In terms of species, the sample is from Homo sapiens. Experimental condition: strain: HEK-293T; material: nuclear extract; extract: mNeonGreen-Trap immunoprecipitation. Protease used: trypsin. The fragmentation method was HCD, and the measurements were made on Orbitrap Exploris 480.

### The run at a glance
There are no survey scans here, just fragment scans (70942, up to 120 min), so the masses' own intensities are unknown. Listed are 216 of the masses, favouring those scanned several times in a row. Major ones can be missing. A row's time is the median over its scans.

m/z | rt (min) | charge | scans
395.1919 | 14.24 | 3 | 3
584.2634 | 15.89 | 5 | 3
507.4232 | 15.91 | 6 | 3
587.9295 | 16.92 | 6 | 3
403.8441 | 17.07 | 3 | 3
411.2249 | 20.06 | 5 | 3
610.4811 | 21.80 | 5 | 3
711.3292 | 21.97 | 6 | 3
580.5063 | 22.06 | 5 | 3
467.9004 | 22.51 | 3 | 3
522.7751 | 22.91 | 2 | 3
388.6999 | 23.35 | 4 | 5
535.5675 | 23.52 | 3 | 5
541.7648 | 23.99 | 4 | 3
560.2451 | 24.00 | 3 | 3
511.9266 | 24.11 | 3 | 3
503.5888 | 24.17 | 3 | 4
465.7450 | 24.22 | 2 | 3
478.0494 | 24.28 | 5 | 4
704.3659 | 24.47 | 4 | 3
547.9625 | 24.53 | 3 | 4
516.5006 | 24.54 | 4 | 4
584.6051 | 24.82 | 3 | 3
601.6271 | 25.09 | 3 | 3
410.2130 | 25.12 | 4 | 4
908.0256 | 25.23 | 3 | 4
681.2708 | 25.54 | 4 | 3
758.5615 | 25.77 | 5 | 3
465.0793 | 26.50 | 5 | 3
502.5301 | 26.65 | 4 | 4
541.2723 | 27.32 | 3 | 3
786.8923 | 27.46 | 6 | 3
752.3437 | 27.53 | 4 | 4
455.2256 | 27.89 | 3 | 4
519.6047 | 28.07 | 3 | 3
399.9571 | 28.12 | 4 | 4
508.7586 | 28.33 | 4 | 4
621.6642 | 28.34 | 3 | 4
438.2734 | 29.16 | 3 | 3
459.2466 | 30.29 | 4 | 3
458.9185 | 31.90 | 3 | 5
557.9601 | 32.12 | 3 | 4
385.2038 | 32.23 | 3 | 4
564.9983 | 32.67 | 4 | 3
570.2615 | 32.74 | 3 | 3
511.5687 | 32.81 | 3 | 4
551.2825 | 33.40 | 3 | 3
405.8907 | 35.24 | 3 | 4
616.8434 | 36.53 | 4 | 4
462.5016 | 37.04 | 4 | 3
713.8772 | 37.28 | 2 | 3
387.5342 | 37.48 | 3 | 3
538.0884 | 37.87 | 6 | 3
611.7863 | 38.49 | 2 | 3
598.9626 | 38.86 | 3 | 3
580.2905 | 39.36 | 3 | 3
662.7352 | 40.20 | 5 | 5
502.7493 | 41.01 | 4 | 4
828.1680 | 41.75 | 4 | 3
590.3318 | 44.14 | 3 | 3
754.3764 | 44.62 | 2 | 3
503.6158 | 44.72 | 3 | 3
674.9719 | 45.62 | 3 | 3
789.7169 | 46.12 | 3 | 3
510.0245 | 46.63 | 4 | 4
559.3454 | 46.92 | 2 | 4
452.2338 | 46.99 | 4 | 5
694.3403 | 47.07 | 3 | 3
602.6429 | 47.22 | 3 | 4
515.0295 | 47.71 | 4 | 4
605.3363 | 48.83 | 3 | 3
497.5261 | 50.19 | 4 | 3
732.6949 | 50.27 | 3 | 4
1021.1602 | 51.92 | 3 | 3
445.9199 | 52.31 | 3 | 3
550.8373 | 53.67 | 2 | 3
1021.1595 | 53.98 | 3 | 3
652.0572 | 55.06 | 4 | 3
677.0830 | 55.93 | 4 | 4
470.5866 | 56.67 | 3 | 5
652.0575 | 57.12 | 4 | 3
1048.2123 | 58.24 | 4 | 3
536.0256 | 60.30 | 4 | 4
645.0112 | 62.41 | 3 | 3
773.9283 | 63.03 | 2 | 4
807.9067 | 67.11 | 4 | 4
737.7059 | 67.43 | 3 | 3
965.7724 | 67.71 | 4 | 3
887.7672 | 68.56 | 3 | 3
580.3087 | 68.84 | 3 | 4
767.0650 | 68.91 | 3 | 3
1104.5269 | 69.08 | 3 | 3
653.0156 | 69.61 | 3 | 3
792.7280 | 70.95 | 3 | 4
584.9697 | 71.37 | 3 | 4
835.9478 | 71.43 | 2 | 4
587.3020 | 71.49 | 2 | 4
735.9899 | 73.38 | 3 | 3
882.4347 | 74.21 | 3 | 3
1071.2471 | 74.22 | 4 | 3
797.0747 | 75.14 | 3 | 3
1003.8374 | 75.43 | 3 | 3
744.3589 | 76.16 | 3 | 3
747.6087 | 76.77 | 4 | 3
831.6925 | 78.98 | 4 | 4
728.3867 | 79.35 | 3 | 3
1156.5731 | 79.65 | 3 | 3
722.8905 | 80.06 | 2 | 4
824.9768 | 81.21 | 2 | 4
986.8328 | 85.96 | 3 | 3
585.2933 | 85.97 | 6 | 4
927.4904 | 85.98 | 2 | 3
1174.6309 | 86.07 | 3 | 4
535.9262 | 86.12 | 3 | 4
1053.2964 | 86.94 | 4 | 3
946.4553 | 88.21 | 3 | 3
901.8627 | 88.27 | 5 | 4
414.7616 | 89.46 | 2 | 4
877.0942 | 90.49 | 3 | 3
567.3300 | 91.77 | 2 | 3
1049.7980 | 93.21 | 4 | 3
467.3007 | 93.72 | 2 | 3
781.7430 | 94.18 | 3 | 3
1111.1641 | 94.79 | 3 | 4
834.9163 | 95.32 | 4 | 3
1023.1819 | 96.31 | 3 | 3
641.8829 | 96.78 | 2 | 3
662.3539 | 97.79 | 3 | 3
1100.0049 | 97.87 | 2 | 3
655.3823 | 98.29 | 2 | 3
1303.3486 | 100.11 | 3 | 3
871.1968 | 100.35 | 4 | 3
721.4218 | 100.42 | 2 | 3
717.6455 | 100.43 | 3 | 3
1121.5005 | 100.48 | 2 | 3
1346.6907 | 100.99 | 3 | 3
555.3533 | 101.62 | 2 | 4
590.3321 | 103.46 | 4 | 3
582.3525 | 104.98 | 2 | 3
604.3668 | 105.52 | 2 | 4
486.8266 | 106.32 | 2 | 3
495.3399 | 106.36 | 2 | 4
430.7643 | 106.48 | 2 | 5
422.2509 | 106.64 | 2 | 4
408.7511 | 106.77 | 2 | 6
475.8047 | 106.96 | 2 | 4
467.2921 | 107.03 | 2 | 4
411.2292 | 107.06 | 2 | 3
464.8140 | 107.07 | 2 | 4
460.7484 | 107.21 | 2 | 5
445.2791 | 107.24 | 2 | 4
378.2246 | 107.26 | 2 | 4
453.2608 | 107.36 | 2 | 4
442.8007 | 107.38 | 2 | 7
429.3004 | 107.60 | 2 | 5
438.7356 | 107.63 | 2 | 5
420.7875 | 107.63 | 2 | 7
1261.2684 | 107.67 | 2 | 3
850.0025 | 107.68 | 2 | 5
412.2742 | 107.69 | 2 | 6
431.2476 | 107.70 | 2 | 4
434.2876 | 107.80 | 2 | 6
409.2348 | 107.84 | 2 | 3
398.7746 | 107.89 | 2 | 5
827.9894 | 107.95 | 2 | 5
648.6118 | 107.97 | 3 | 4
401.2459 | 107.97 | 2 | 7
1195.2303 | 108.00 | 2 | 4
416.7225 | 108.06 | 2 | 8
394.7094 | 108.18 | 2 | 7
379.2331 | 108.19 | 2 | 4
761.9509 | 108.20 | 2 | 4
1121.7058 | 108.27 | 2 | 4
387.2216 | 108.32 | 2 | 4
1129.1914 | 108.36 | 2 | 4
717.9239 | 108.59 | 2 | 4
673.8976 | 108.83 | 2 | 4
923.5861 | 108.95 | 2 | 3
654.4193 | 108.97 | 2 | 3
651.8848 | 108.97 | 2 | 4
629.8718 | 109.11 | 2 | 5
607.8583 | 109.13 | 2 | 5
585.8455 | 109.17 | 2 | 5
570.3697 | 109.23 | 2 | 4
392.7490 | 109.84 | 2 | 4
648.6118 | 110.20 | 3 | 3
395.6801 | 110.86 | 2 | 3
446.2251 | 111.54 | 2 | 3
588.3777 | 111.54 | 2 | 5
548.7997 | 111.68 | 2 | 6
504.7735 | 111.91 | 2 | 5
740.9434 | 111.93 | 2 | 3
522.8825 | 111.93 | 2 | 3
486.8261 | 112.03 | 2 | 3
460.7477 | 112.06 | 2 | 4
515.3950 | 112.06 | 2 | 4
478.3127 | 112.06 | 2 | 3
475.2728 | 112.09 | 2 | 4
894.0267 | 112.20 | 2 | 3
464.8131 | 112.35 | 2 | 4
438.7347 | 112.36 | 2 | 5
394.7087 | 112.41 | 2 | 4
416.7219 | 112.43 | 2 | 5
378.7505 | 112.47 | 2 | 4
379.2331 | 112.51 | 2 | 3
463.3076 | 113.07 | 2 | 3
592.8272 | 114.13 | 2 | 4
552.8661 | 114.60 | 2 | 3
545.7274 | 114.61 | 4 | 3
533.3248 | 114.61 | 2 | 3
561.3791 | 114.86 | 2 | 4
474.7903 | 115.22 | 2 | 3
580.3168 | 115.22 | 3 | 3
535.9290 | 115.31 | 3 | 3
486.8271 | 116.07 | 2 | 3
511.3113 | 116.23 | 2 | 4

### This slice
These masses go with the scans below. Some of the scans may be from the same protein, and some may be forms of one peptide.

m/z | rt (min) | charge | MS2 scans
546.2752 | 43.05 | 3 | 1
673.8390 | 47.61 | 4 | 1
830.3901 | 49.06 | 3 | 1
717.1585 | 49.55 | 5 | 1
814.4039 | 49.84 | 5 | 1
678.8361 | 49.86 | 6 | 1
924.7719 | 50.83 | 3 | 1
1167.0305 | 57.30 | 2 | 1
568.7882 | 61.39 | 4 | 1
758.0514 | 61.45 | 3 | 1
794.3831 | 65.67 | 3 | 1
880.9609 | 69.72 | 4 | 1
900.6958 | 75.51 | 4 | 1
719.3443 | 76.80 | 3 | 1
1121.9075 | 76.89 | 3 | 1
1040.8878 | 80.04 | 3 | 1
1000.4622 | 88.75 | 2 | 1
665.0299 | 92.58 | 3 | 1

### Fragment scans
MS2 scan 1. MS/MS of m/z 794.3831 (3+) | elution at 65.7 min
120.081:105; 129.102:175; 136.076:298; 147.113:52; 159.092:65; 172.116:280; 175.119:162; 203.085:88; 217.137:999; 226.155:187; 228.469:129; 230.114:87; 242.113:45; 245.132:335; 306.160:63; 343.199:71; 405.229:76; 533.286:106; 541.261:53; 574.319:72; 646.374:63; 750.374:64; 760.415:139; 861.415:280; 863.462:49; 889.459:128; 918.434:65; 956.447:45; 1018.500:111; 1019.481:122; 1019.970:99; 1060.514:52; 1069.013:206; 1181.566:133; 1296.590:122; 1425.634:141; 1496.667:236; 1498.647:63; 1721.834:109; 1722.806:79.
Sequences that fit:
#1 MIVCVNPKAEDYEENLQVMR [0.99]
From: Kinesin-like protein KIF23 (KIF23, Q02241)
Fragment ions: 136.076 -> imm Y, 175.119 -> y1, 203.085 -> int VC, 217.137 -> a2, 226.155 -> int PK, 245.132 -> b2, 306.160 -> y2, 405.229 -> y3, 533.286 -> y4, 541.261 -> int PKAED, 646.374 -> y5, 760.415 -> y6, 861.415 -> y14^2, 889.459 -> y7, 918.434 -> y15^2, 1018.500 -> y8, 1019.481 -> y17^2, 1069.013 -> y18^2, 1181.566 -> y9, 1296.590 -> y10, 1425.634 -> y11, 1496.667 -> y12, 1721.834 -> y14

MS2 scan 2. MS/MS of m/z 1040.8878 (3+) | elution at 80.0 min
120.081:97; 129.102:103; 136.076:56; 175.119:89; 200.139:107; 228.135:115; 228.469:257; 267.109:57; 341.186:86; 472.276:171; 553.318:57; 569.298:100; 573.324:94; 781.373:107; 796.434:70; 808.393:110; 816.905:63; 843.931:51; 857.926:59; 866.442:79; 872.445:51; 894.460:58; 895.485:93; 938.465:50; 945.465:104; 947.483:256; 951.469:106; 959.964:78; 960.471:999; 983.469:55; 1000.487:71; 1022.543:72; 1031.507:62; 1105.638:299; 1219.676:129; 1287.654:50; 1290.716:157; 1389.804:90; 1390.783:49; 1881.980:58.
Sequences that fit:
#1 QVFGTHTTQKELFDVVANPLVNDLIHGK [0.90]
From: Kinesin-like protein KIF23 (KIF23, Q02241)
Fragment ions: 120.081 -> imm F, 129.102 -> y1-18, 200.139 -> a2, 228.135 -> b2, 553.318 -> y10^2, 796.434 -> y7, 808.393 -> b14-17^2, 816.905 -> b14^2, 857.926 -> b15-17^2, 866.442 -> b15^2, 983.469 -> b9-17, 1000.487 -> b9, 1105.638 -> y10, 1219.676 -> y11, 1290.716 -> y12, 1389.804 -> y13

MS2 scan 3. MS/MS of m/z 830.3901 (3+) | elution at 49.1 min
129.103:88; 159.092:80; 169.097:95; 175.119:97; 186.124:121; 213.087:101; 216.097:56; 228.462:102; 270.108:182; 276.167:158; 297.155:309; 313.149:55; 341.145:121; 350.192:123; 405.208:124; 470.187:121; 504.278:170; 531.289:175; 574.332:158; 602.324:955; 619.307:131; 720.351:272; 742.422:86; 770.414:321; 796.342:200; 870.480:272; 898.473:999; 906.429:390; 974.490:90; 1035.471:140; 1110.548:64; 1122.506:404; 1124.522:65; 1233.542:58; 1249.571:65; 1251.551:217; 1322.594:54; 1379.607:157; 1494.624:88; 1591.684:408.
Sequences that fit:
#1 RSSTVAPAQPDGAESEWTDVETR [0.99]
From: Kinesin-like protein KIF23 (KIF23, Q02241)
Fragment ions: 159.092 -> imm W, 169.097 -> int AP, 175.119 -> y1, 213.087 -> int PD, 270.108 -> int PDG, 276.167 -> y2, 297.155 -> int PAQ, 341.145 -> int QPD, 350.192 -> b7^2, 405.208 -> y3, 470.187 -> int PDGAE, 504.278 -> y4, 531.289 -> b5, 574.332 -> a6, 602.324 -> b6, 619.307 -> y5, 720.351 -> y6, 742.422 -> a8, 770.414 -> b8, 796.342 -> y14^2, 870.480 -> a9, 898.473 -> b9, 906.429 -> y7, 1035.471 -> y8, 1110.548 -> b11, 1122.506 -> y9, 1233.542 -> y10-18, 1251.551 -> y10, 1322.594 -> y11, 1379.607 -> y12, 1494.624 -> y13, 1591.684 -> y14

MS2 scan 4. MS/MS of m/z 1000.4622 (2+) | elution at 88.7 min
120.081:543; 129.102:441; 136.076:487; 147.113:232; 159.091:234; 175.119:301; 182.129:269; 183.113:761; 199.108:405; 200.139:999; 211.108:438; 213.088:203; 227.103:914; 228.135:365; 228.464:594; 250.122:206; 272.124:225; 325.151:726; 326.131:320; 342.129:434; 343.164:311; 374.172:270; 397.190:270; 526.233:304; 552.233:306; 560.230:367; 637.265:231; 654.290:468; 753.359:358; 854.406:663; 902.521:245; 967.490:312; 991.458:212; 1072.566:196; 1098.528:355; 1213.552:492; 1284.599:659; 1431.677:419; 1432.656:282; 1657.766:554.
Sequences that fit:
#1 QVDPEFADMITVQEFCK [0.99]
From: Kinesin-like protein KIF23 (KIF23, Q02241)
Fragment ions: 120.081 -> imm F, 129.102 -> y1-18, 147.113 -> y1, 199.108 -> int PE-28, 200.139 -> a2, 211.108 -> b2-17, 213.088 -> int DP, 227.103 -> int PE, 228.135 -> b2, 250.122 -> y2, 325.151 -> b3-18, 326.131 -> b3-17, 342.129 -> int DPE, 343.164 -> b3, 374.172 -> int PEF, 397.190 -> y3, 526.233 -> y4, 552.233 -> b5-17, 637.265 -> y5-17, 654.290 -> y5, 753.359 -> y6, 854.406 -> y7, 967.490 -> y8, 991.458 -> prec-18^2, 1098.528 -> y9, 1213.552 -> y10, 1284.599 -> y11, 1431.677 -> y12, 1657.766 -> y14

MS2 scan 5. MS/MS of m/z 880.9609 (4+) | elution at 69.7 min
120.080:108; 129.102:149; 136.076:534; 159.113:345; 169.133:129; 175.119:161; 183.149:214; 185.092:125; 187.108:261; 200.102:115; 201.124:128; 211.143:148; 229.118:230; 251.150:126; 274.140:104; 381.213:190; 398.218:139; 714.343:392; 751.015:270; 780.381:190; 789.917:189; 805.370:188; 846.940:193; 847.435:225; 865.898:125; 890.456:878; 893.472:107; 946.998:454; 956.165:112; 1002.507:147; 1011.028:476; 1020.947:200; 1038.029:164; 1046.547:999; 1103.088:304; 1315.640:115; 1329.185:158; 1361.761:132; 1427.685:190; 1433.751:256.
Sequences that fit:
#1 SVSPSPVPLSSNYIAQISNGQQLMSQPQLHRR with an M+1 precursor [0.90]
From: Kinesin-like protein KIF23 (KIF23, Q02241)
Fragment ions: 136.076 -> imm Y, 159.113 -> a2, 175.119 -> y1, 183.149 -> int PL-28, 185.092 -> int SP, 187.108 -> b2, 200.102 -> int AQ, 201.124 -> int LS, 211.143 -> int PL, 251.150 -> int LH, 274.140 -> b3, 381.213 -> int PSPV, 789.917 -> y13^2, 846.940 -> y14^2, 847.435 -> y14^2 13C, 890.456 -> y15^2, 946.998 -> y16^2, 956.165 -> y25^3, 1002.507 -> y17-17^2, 1011.028 -> y17^2, 1038.029 -> y18-17^2, 1046.547 -> y18^2, 1103.088 -> y19^2, 1433.751 -> y25^2

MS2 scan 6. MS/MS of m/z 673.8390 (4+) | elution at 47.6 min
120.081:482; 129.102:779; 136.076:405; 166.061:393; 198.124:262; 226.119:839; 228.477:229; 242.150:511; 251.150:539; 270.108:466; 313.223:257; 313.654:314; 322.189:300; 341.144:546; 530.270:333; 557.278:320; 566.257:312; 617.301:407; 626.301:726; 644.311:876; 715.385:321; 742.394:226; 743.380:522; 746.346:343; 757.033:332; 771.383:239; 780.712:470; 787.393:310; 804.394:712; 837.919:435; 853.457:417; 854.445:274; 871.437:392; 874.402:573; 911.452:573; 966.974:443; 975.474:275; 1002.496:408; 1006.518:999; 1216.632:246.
Sequences that fit:
#1 TRGGGQSVQFTDIETLKQESPNGSR [0.99]
From: Kinesin-like protein KIF23 (KIF23, Q02241)
Fragment ions: 120.081 -> imm F, 313.654 -> b7-18^2, 530.270 -> y5, 557.278 -> b6, 617.301 -> y6, 626.301 -> b7-18, 644.311 -> b7, 715.385 -> a8, 743.380 -> b8, 746.346 -> y7, 787.393 -> y14^2, 837.919 -> y15^2, 871.437 -> b9, 874.402 -> y8, 911.452 -> y16^2, 966.974 -> y17-17^2, 975.474 -> y17^2, 1002.496 -> y9, 1216.632 -> y11

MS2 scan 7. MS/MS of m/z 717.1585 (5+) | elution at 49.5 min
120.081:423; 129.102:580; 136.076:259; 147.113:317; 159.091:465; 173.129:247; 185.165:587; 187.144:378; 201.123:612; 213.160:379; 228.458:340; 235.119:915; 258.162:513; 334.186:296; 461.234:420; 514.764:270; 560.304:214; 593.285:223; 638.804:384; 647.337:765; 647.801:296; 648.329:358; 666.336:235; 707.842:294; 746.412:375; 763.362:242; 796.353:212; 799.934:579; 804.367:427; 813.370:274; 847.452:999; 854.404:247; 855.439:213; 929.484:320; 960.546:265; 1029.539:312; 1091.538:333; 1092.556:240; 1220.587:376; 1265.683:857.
Sequences that fit:
#1 WVDHKPASNMQTETVMQPHVPHAITVSVANEK [0.90]
From: Kinesin-like protein KIF23 (KIF23, Q02241)
Fragment ions: 129.102 -> y1-18, 147.113 -> y1, 159.091 -> imm W, 173.129 -> int TV-28, 201.123 -> int TV, 235.119 -> int PH, 258.162 -> a2, 334.186 -> int PHV, 461.234 -> y4, 560.304 -> y5, 638.804 -> b11-18^2, 647.337 -> y6, 647.801 -> b11^2, 648.329 -> b5-18, 666.336 -> b5, 746.412 -> y7, 799.934 -> y15^2, 804.367 -> b14-18^2, 813.370 -> b14^2, 847.452 -> y8, 854.404 -> b15-17^2, 855.439 -> y16-17^2, 929.484 -> y17^2, 960.546 -> y9, 1029.539 -> y19^2, 1265.683 -> y12

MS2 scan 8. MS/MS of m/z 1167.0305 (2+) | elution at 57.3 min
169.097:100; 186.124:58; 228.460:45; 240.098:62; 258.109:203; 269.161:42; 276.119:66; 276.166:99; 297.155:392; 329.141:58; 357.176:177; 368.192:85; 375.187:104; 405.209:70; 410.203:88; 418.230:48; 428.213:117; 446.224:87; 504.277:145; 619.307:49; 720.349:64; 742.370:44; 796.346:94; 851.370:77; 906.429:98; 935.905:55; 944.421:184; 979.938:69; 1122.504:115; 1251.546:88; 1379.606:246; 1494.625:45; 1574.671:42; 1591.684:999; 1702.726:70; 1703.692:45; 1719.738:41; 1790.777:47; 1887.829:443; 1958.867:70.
Compared with scan 3, the neutral mass is about 156.10 Da lighter. Shared peaks include that scan's y6, y7, y9, y10, y12, y13, y14 and y14^2. Moved by the same mass: scan 3's b5 to 375.187 (b4 here), b6 to 446.224 (b5 here), b9 to 742.370 (b8 here).
Sequences that fit:
#1 SSTVAPAQPDGAESEWTDVETR [0.99]
From: Kinesin-like protein KIF23 (KIF23, Q02241)
Fragment ions: 169.097 -> int AP, 258.109 -> b3-18, 276.119 -> b3, 276.166 -> y2, 297.155 -> int PAQ, 357.176 -> b4-18, 368.192 -> int APAQ, 375.187 -> b4, 405.209 -> y3, 418.230 -> a5, 428.213 -> b5-18, 446.224 -> b5, 504.277 -> y4, 619.307 -> y5, 720.349 -> y6, 742.370 -> b8, 796.346 -> y14^2, 851.370 -> y15-18^2, 906.429 -> y7, 935.905 -> y17-17^2, 944.421 -> y17^2, 979.938 -> y18^2, 1122.504 -> y9, 1251.546 -> y10, 1379.606 -> y12, 1494.625 -> y13, 1574.671 -> y14-17, 1591.684 -> y14, 1702.726 -> y15-17, 1719.738 -> y15, 1790.777 -> y16, 1887.829 -> y17, 1958.867 -> y18

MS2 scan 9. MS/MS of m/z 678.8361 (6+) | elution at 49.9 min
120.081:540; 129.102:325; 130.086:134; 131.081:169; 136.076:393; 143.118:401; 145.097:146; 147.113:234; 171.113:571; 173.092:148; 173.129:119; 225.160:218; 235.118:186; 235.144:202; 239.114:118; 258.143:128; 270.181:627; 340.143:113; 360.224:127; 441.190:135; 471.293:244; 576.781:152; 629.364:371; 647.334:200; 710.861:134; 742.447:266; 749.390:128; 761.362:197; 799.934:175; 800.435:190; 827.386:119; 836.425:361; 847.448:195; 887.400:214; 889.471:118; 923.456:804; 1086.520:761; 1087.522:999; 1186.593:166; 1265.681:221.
Against scan 7, the neutral mass is about 486.22 Da heavier. Recurring here: that scan's y1, y6, y8, y12 and y15^2.
Sequences that fit:
#1 SAGDRWVDHKPASNMQTETVMQPHVPHAITVSVANEK [0.60]
#2 anything else [0.40]
From: Kinesin-like protein KIF23 (KIF23, Q02241), if the peptide is right
Fragment ions: 129.102 -> y1-18, 130.086 -> y1-17, 131.081 -> a2, 147.113 -> y1, 258.143 -> y2-18, 576.781 -> b10^2, 647.334 -> y6, 761.362 -> b14^2, 799.934 -> y15^2, 800.435 -> y15^2 13C, 847.448 -> y8, 887.400 -> b8, 1265.681 -> y12
Probable co-eluting peptide: AMHTPKPAVGEEKDINTFLGTPVQK (4+), giving 340.143 -> b3, 441.190 -> b4, 471.293 -> y4, 629.364 -> y6, 742.447 -> y7

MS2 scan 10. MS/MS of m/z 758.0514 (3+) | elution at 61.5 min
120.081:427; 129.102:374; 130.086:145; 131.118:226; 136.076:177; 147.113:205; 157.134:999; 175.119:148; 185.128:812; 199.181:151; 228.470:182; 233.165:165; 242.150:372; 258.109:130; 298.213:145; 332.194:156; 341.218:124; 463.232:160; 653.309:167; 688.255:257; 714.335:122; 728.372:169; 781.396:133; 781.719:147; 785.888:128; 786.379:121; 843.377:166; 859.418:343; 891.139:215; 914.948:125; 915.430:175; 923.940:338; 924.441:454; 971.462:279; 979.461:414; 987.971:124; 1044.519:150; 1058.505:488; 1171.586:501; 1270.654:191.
Sequences that fit:
#1 ALLQEFDNAVLSKENHMQGK [0.99]
From: Kinesin-like protein KIF23 (KIF23, Q02241)
Fragment ions: 120.081 -> imm F, 129.102 -> y1-18, 130.086 -> y1-17, 147.113 -> y1, 157.134 -> a2, 185.128 -> b2, 242.150 -> int LQ, 258.109 -> int QE, 298.213 -> b3, 332.194 -> y3, 463.232 -> y4, 714.335 -> y6, 728.372 -> y13^2, 785.888 -> y14^2, 843.377 -> y7, 859.418 -> y15^2, 915.430 -> y16-17^2, 923.940 -> y16^2, 924.441 -> y16^2 13C, 971.462 -> y8, 979.461 -> y17-17^2, 987.971 -> y17^2, 1044.519 -> y18^2, 1058.505 -> y9, 1171.586 -> y10, 1270.654 -> y11

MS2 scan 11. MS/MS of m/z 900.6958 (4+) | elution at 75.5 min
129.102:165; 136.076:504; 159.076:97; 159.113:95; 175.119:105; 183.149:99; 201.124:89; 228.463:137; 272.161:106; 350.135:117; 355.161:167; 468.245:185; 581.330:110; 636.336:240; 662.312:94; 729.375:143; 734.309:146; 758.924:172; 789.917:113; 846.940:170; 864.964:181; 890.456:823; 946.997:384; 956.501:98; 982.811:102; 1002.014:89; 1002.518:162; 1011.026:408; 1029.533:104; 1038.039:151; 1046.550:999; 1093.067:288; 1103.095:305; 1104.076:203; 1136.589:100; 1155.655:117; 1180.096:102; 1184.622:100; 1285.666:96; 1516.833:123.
Sequences that fit:
#1 SVS[Phospho]PSPVPLSSNYIAQISNGQQLMSQPQLHRR [0.40]
#2 SVSPS[Phospho]PVPLSSNYIAQISNGQQLMSQPQLHRR [0.40]
#3 S[Phospho]VSPSPVPLSSNYIAQISNGQQLMSQPQLHRR [0.05]
#4 anything else [0.15]
Too few site-determining ions to place the modification firmly.
From: Kinesin-like protein KIF23 (KIF23, Q02241)
Fragment ions (top candidate): 136.076 -> imm Y, 159.113 -> a2, 175.119 -> y1, 201.124 -> int LS, 581.330 -> int PVPLSS, 636.336 -> b7-98, 662.312 -> int PLSSNY, 734.309 -> b7, 789.917 -> y13^2, 846.940 -> y14^2, 890.456 -> y15^2, 946.997 -> y16^2, 1002.014 -> y17-18^2, 1002.518 -> y17-17^2, 1011.026 -> y17^2, 1038.039 -> y18-17^2, 1046.550 -> y18^2, 1103.095 -> y19^2, 1184.622 -> y20^2

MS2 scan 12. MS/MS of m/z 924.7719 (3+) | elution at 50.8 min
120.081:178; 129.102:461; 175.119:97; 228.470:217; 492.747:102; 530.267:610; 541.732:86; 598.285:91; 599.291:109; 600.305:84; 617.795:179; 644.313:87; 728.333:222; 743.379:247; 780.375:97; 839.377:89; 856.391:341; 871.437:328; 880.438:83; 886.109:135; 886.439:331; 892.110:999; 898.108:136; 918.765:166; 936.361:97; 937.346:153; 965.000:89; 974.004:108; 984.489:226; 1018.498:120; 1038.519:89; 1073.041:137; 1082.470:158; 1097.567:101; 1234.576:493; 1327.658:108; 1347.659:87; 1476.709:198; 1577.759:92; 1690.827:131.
Compared with scan 6, the neutral mass is about 79.97 Da heavier. Shared peaks include scan 6's b7, b8, b9 and y5. Shifted by that mass: that scan's y9 to 1082.470.
Sequences that fit:
#1 TRGGGQSVQFTDIETLKQES[Phospho]PNGSR [0.99]
From: Kinesin-like protein KIF23 (KIF23, Q02241)
Fragment ions: 120.081 -> imm F, 175.119 -> y1, 492.747 -> y9-98^2, 530.267 -> y5, 541.732 -> y9^2, 598.285 -> y10^2, 599.291 -> y6-98, 617.795 -> b12^2, 644.313 -> b7, 728.333 -> y7-98, 743.379 -> b8, 780.375 -> b15-18^2, 856.391 -> y8-98, 871.437 -> b9, 892.110 -> prec-98^3, 918.765 -> prec-18^3, 936.361 -> y8-18, 937.346 -> y8-17, 965.000 -> b18-18^2, 974.004 -> b18^2, 984.489 -> y9-98, 1018.498 -> b10, 1038.519 -> b19^2, 1073.041 -> b20-98^2, 1082.470 -> y9, 1097.567 -> y10-98, 1234.576 -> b12, 1327.658 -> y12-98, 1347.659 -> b13, 1476.709 -> b14, 1577.759 -> b15, 1690.827 -> b16

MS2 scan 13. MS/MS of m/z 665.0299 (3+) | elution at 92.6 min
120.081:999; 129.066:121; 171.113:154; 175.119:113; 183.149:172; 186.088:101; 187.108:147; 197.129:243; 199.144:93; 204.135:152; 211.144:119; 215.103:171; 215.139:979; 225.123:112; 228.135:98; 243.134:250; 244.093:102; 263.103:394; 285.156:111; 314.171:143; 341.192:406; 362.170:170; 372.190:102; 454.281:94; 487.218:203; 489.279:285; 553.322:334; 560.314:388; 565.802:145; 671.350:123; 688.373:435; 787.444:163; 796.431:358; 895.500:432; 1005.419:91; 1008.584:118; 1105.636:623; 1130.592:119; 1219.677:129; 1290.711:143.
Relative to scan 2, this peptide measures about 1127.57 Da lighter. Recurring here: that scan's y7, y10, y10^2, y11 and y12.
Sequences that fit:
#1 ELFDVVANPLVNDLIHGK [0.99]
From: Kinesin-like protein KIF23 (KIF23, Q02241)
Fragment ions: 120.081 -> imm F, 171.113 -> int VA, 183.149 -> int PL-28, 186.088 -> int AN, 187.108 -> y2-17, 199.144 -> int VV, 204.135 -> y2, 211.144 -> int PL, 215.103 -> int DV, 215.139 -> a2, 225.123 -> b2-18, 243.134 -> b2, 263.103 -> int FD, 285.156 -> int VAN, 314.171 -> int DVV, 341.192 -> y3, 362.170 -> int FDV, 372.190 -> b3-18, 454.281 -> y4, 487.218 -> b4-18, 553.322 -> y10^2, 796.431 -> y7, 895.500 -> y8, 1008.584 -> y9, 1105.636 -> y10, 1219.677 -> y11, 1290.711 -> y12

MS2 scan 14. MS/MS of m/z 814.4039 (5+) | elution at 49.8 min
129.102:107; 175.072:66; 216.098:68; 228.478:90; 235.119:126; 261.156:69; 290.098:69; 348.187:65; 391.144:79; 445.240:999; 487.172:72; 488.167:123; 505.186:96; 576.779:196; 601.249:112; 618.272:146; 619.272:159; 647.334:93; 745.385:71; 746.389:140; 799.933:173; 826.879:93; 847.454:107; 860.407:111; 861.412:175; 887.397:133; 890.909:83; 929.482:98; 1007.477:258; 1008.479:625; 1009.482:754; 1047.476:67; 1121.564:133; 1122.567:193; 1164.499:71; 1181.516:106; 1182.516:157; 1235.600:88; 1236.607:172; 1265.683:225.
Against scan 7, this peptide measures about 486.23 Da heavier. The peaks in common include that scan's y6, y8, y12, y15^2 and y17^2. Shifted by that mass, divided by the ion's charge: scan 7's b11^2 to 890.909 (b16^2 here).
Sequences that fit:
#1 SAGDRWVDHKPASNMQTETVMQPHVPHAITVSVANEK [0.90]
From: Kinesin-like protein KIF23 (KIF23, Q02241)
Fragment ions: 129.102 -> y1-18, 216.098 -> b3, 576.779 -> b10^2, 647.334 -> y6, 799.933 -> y15^2, 826.879 -> b15^2, 847.454 -> y8, 887.397 -> b8, 890.909 -> b16^2, 929.482 -> y17^2, 1047.476 -> b19-18^2, 1265.683 -> y12

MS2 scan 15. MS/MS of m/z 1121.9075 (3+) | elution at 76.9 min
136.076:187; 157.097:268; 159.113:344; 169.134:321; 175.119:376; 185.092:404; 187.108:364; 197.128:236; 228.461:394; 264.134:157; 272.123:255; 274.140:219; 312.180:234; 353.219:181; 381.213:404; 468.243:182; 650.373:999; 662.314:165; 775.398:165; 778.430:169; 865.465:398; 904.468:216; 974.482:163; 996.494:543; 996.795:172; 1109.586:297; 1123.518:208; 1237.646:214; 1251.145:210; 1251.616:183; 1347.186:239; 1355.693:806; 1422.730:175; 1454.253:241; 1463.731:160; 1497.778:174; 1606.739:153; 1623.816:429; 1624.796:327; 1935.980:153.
Sequences that fit:
#1 SVSPSPVPLSSNYIAQISNGQQLMSQPQLHR [0.90]
From: Kinesin-like protein KIF23 (KIF23, Q02241)
Fragment ions: 136.076 -> imm Y, 157.097 -> int SP-28, 159.113 -> a2, 169.134 -> int PV-28, 175.119 -> y1, 185.092 -> int SP, 187.108 -> b2, 197.128 -> int PV, 272.123 -> int SPS, 274.140 -> b3, 312.180 -> y2, 381.213 -> int PSPV, 650.373 -> y5, 662.314 -> int PLSSNY, 778.430 -> y6, 865.465 -> y7, 996.494 -> y8, 1109.586 -> y9, 1237.646 -> y10, 1347.186 -> y24-17^2, 1355.693 -> y24^2, 1422.730 -> y12, 1623.816 -> y14, 1935.980 -> y17

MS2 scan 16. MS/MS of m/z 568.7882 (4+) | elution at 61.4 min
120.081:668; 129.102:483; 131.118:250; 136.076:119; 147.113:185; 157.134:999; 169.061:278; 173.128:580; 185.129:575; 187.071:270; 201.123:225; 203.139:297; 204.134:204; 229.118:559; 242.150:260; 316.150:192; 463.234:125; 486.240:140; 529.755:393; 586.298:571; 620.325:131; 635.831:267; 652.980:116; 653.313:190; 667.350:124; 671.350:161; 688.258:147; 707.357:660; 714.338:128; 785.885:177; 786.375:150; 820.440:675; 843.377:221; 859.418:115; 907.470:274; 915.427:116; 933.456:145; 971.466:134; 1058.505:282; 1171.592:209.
The same neutral mass as scan 10, in a different charge state and at about the same time. Shared peaks include scan 10's y4, y6, y7, y8, y9, y10, y14^2 and y15^2.
Sequences that fit:
#1 ALLQEFDNAVLSKENHMQGK [0.99]
From: Kinesin-like protein KIF23 (KIF23, Q02241)
Fragment ions: 120.081 -> imm F, 129.102 -> y1-18, 147.113 -> y1, 157.134 -> a2, 173.128 -> int LS-28, 185.129 -> b2, 201.123 -> int LS, 204.134 -> y2, 242.150 -> int LQ, 463.234 -> y4, 486.240 -> y8^2, 529.755 -> y9^2, 586.298 -> y10^2, 635.831 -> y11^2, 671.350 -> y12^2, 714.338 -> y6, 785.885 -> y14^2, 843.377 -> y7, 859.418 -> y15^2, 915.427 -> y16-17^2, 971.466 -> y8, 1058.505 -> y9, 1171.592 -> y10

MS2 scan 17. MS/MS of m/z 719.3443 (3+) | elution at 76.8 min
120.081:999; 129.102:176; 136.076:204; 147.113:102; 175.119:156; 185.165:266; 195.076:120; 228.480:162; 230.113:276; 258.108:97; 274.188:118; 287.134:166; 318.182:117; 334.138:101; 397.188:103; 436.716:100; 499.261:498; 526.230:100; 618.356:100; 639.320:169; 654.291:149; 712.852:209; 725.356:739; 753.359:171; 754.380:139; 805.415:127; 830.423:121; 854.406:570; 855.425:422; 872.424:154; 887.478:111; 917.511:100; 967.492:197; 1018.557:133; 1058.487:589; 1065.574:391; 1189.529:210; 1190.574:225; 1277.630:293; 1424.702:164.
Against scan 4, this peptide measures about 156.10 Da heavier. The peaks in common include scan 4's y1, y3, y4, y5, y6, y7 and y8. Moved by the same mass: that scan's b3 to 499.261 (b4 here).
Sequences that fit:
#1 RQVDPEFADMITVQEFCK [0.99]
From: Kinesin-like protein KIF23 (KIF23, Q02241)
Fragment ions: 120.081 -> imm F, 129.102 -> y1-18, 147.113 -> y1, 258.108 -> int QE, 334.138 -> int FAD, 397.188 -> y3, 436.716 -> b7^2, 499.261 -> b4, 526.230 -> y4, 654.291 -> y5, 725.356 -> b6, 753.359 -> y6, 854.406 -> y7, 872.424 -> b7, 967.492 -> y8, 1058.487 -> b9, 1189.529 -> b10
Probable co-eluting peptide: TQGFLALFSGDTGEIKSEVR (3+), giving 175.119 -> y1, 230.113 -> b2, 274.188 -> y2, 287.134 -> b3, 618.356 -> y5, 1018.557 -> y9, 1277.630 -> y12, 1424.702 -> y13

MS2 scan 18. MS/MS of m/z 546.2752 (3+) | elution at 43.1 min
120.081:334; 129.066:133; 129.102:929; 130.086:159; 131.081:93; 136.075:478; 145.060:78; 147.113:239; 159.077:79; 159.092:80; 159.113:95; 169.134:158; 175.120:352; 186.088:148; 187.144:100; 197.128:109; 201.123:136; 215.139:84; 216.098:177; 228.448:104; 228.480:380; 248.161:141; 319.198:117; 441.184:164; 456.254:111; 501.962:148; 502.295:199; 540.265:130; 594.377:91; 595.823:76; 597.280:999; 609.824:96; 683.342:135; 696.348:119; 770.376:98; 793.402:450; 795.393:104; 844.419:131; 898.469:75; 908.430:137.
Sequences that fit:
#1 GSQTNLKDPVGVYCR [0.99]
From: Kinesin-like protein KIF23 (KIF23, Q02241)
Fragment ions: 136.075 -> imm Y, 145.060 -> b2, 175.120 -> y1, 441.184 -> y3, 540.265 -> y4, 597.280 -> y5, 696.348 -> y6, 793.402 -> y7, 844.419 -> b8, 908.430 -> y8

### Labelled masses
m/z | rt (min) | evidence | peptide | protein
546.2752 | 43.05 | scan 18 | GSQTNLKDPVGVYCR | KIF23
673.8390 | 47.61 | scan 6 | TRGGGQSVQFTDIETLKQESPNGSR | KIF23
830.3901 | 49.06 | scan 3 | RSSTVAPAQPDGAESEWTDVETR | KIF23
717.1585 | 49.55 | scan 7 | WVDHKPASNMQTETVMQPHVPHAITVSVANEK | KIF23
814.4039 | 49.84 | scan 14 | SAGDRWVDHKPASNMQTETVMQPHVPHAITVSVANEK | KIF23
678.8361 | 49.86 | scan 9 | SAGDRWVDHKPASNMQTETVMQPHVPHAITVSVANEK (uncertain) | KIF23, if the peptide is right
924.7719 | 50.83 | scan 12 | TRGGGQSVQFTDIETLKQES[Phospho]PNGSR | KIF23
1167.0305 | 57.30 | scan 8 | SSTVAPAQPDGAESEWTDVETR | KIF23
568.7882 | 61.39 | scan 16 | ALLQEFDNAVLSKENHMQGK | KIF23
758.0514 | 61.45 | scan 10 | ALLQEFDNAVLSKENHMQGK | KIF23
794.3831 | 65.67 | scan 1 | MIVCVNPKAEDYEENLQVMR | KIF23
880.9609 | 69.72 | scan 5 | SVSPSPVPLSSNYIAQISNGQQLMSQPQLHRR with an M+1 precursor | KIF23
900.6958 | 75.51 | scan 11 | SVS[Phospho]PSPVPLSSNYIAQISNGQQLMSQPQLHRR (site uncertain) | KIF23
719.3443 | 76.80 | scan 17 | RQVDPEFADMITVQEFCK | KIF23
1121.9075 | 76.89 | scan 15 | SVSPSPVPLSSNYIAQISNGQQLMSQPQLHR | KIF23
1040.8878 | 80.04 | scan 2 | QVFGTHTTQKELFDVVANPLVNDLIHGK | KIF23
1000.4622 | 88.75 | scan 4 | QVDPEFADMITVQEFCK | KIF23
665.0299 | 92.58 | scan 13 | ELFDVVANPLVNDLIHGK | KIF23

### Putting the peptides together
- Scans 1, 2, 3, 4, 5, 6, 7, 8, 10, 11, 12, 13, 14, 15, 16, 17 and 18: 14 peptides of Kinesin-like protein KIF23 (KIF23, Q02241). These scans cover residues 17-31, 77-104, 189-206, 409-428, 524-543, 682-713, 814-850, 883-907 and 910-932 of its 960 residues. Scan 9 may belong here too.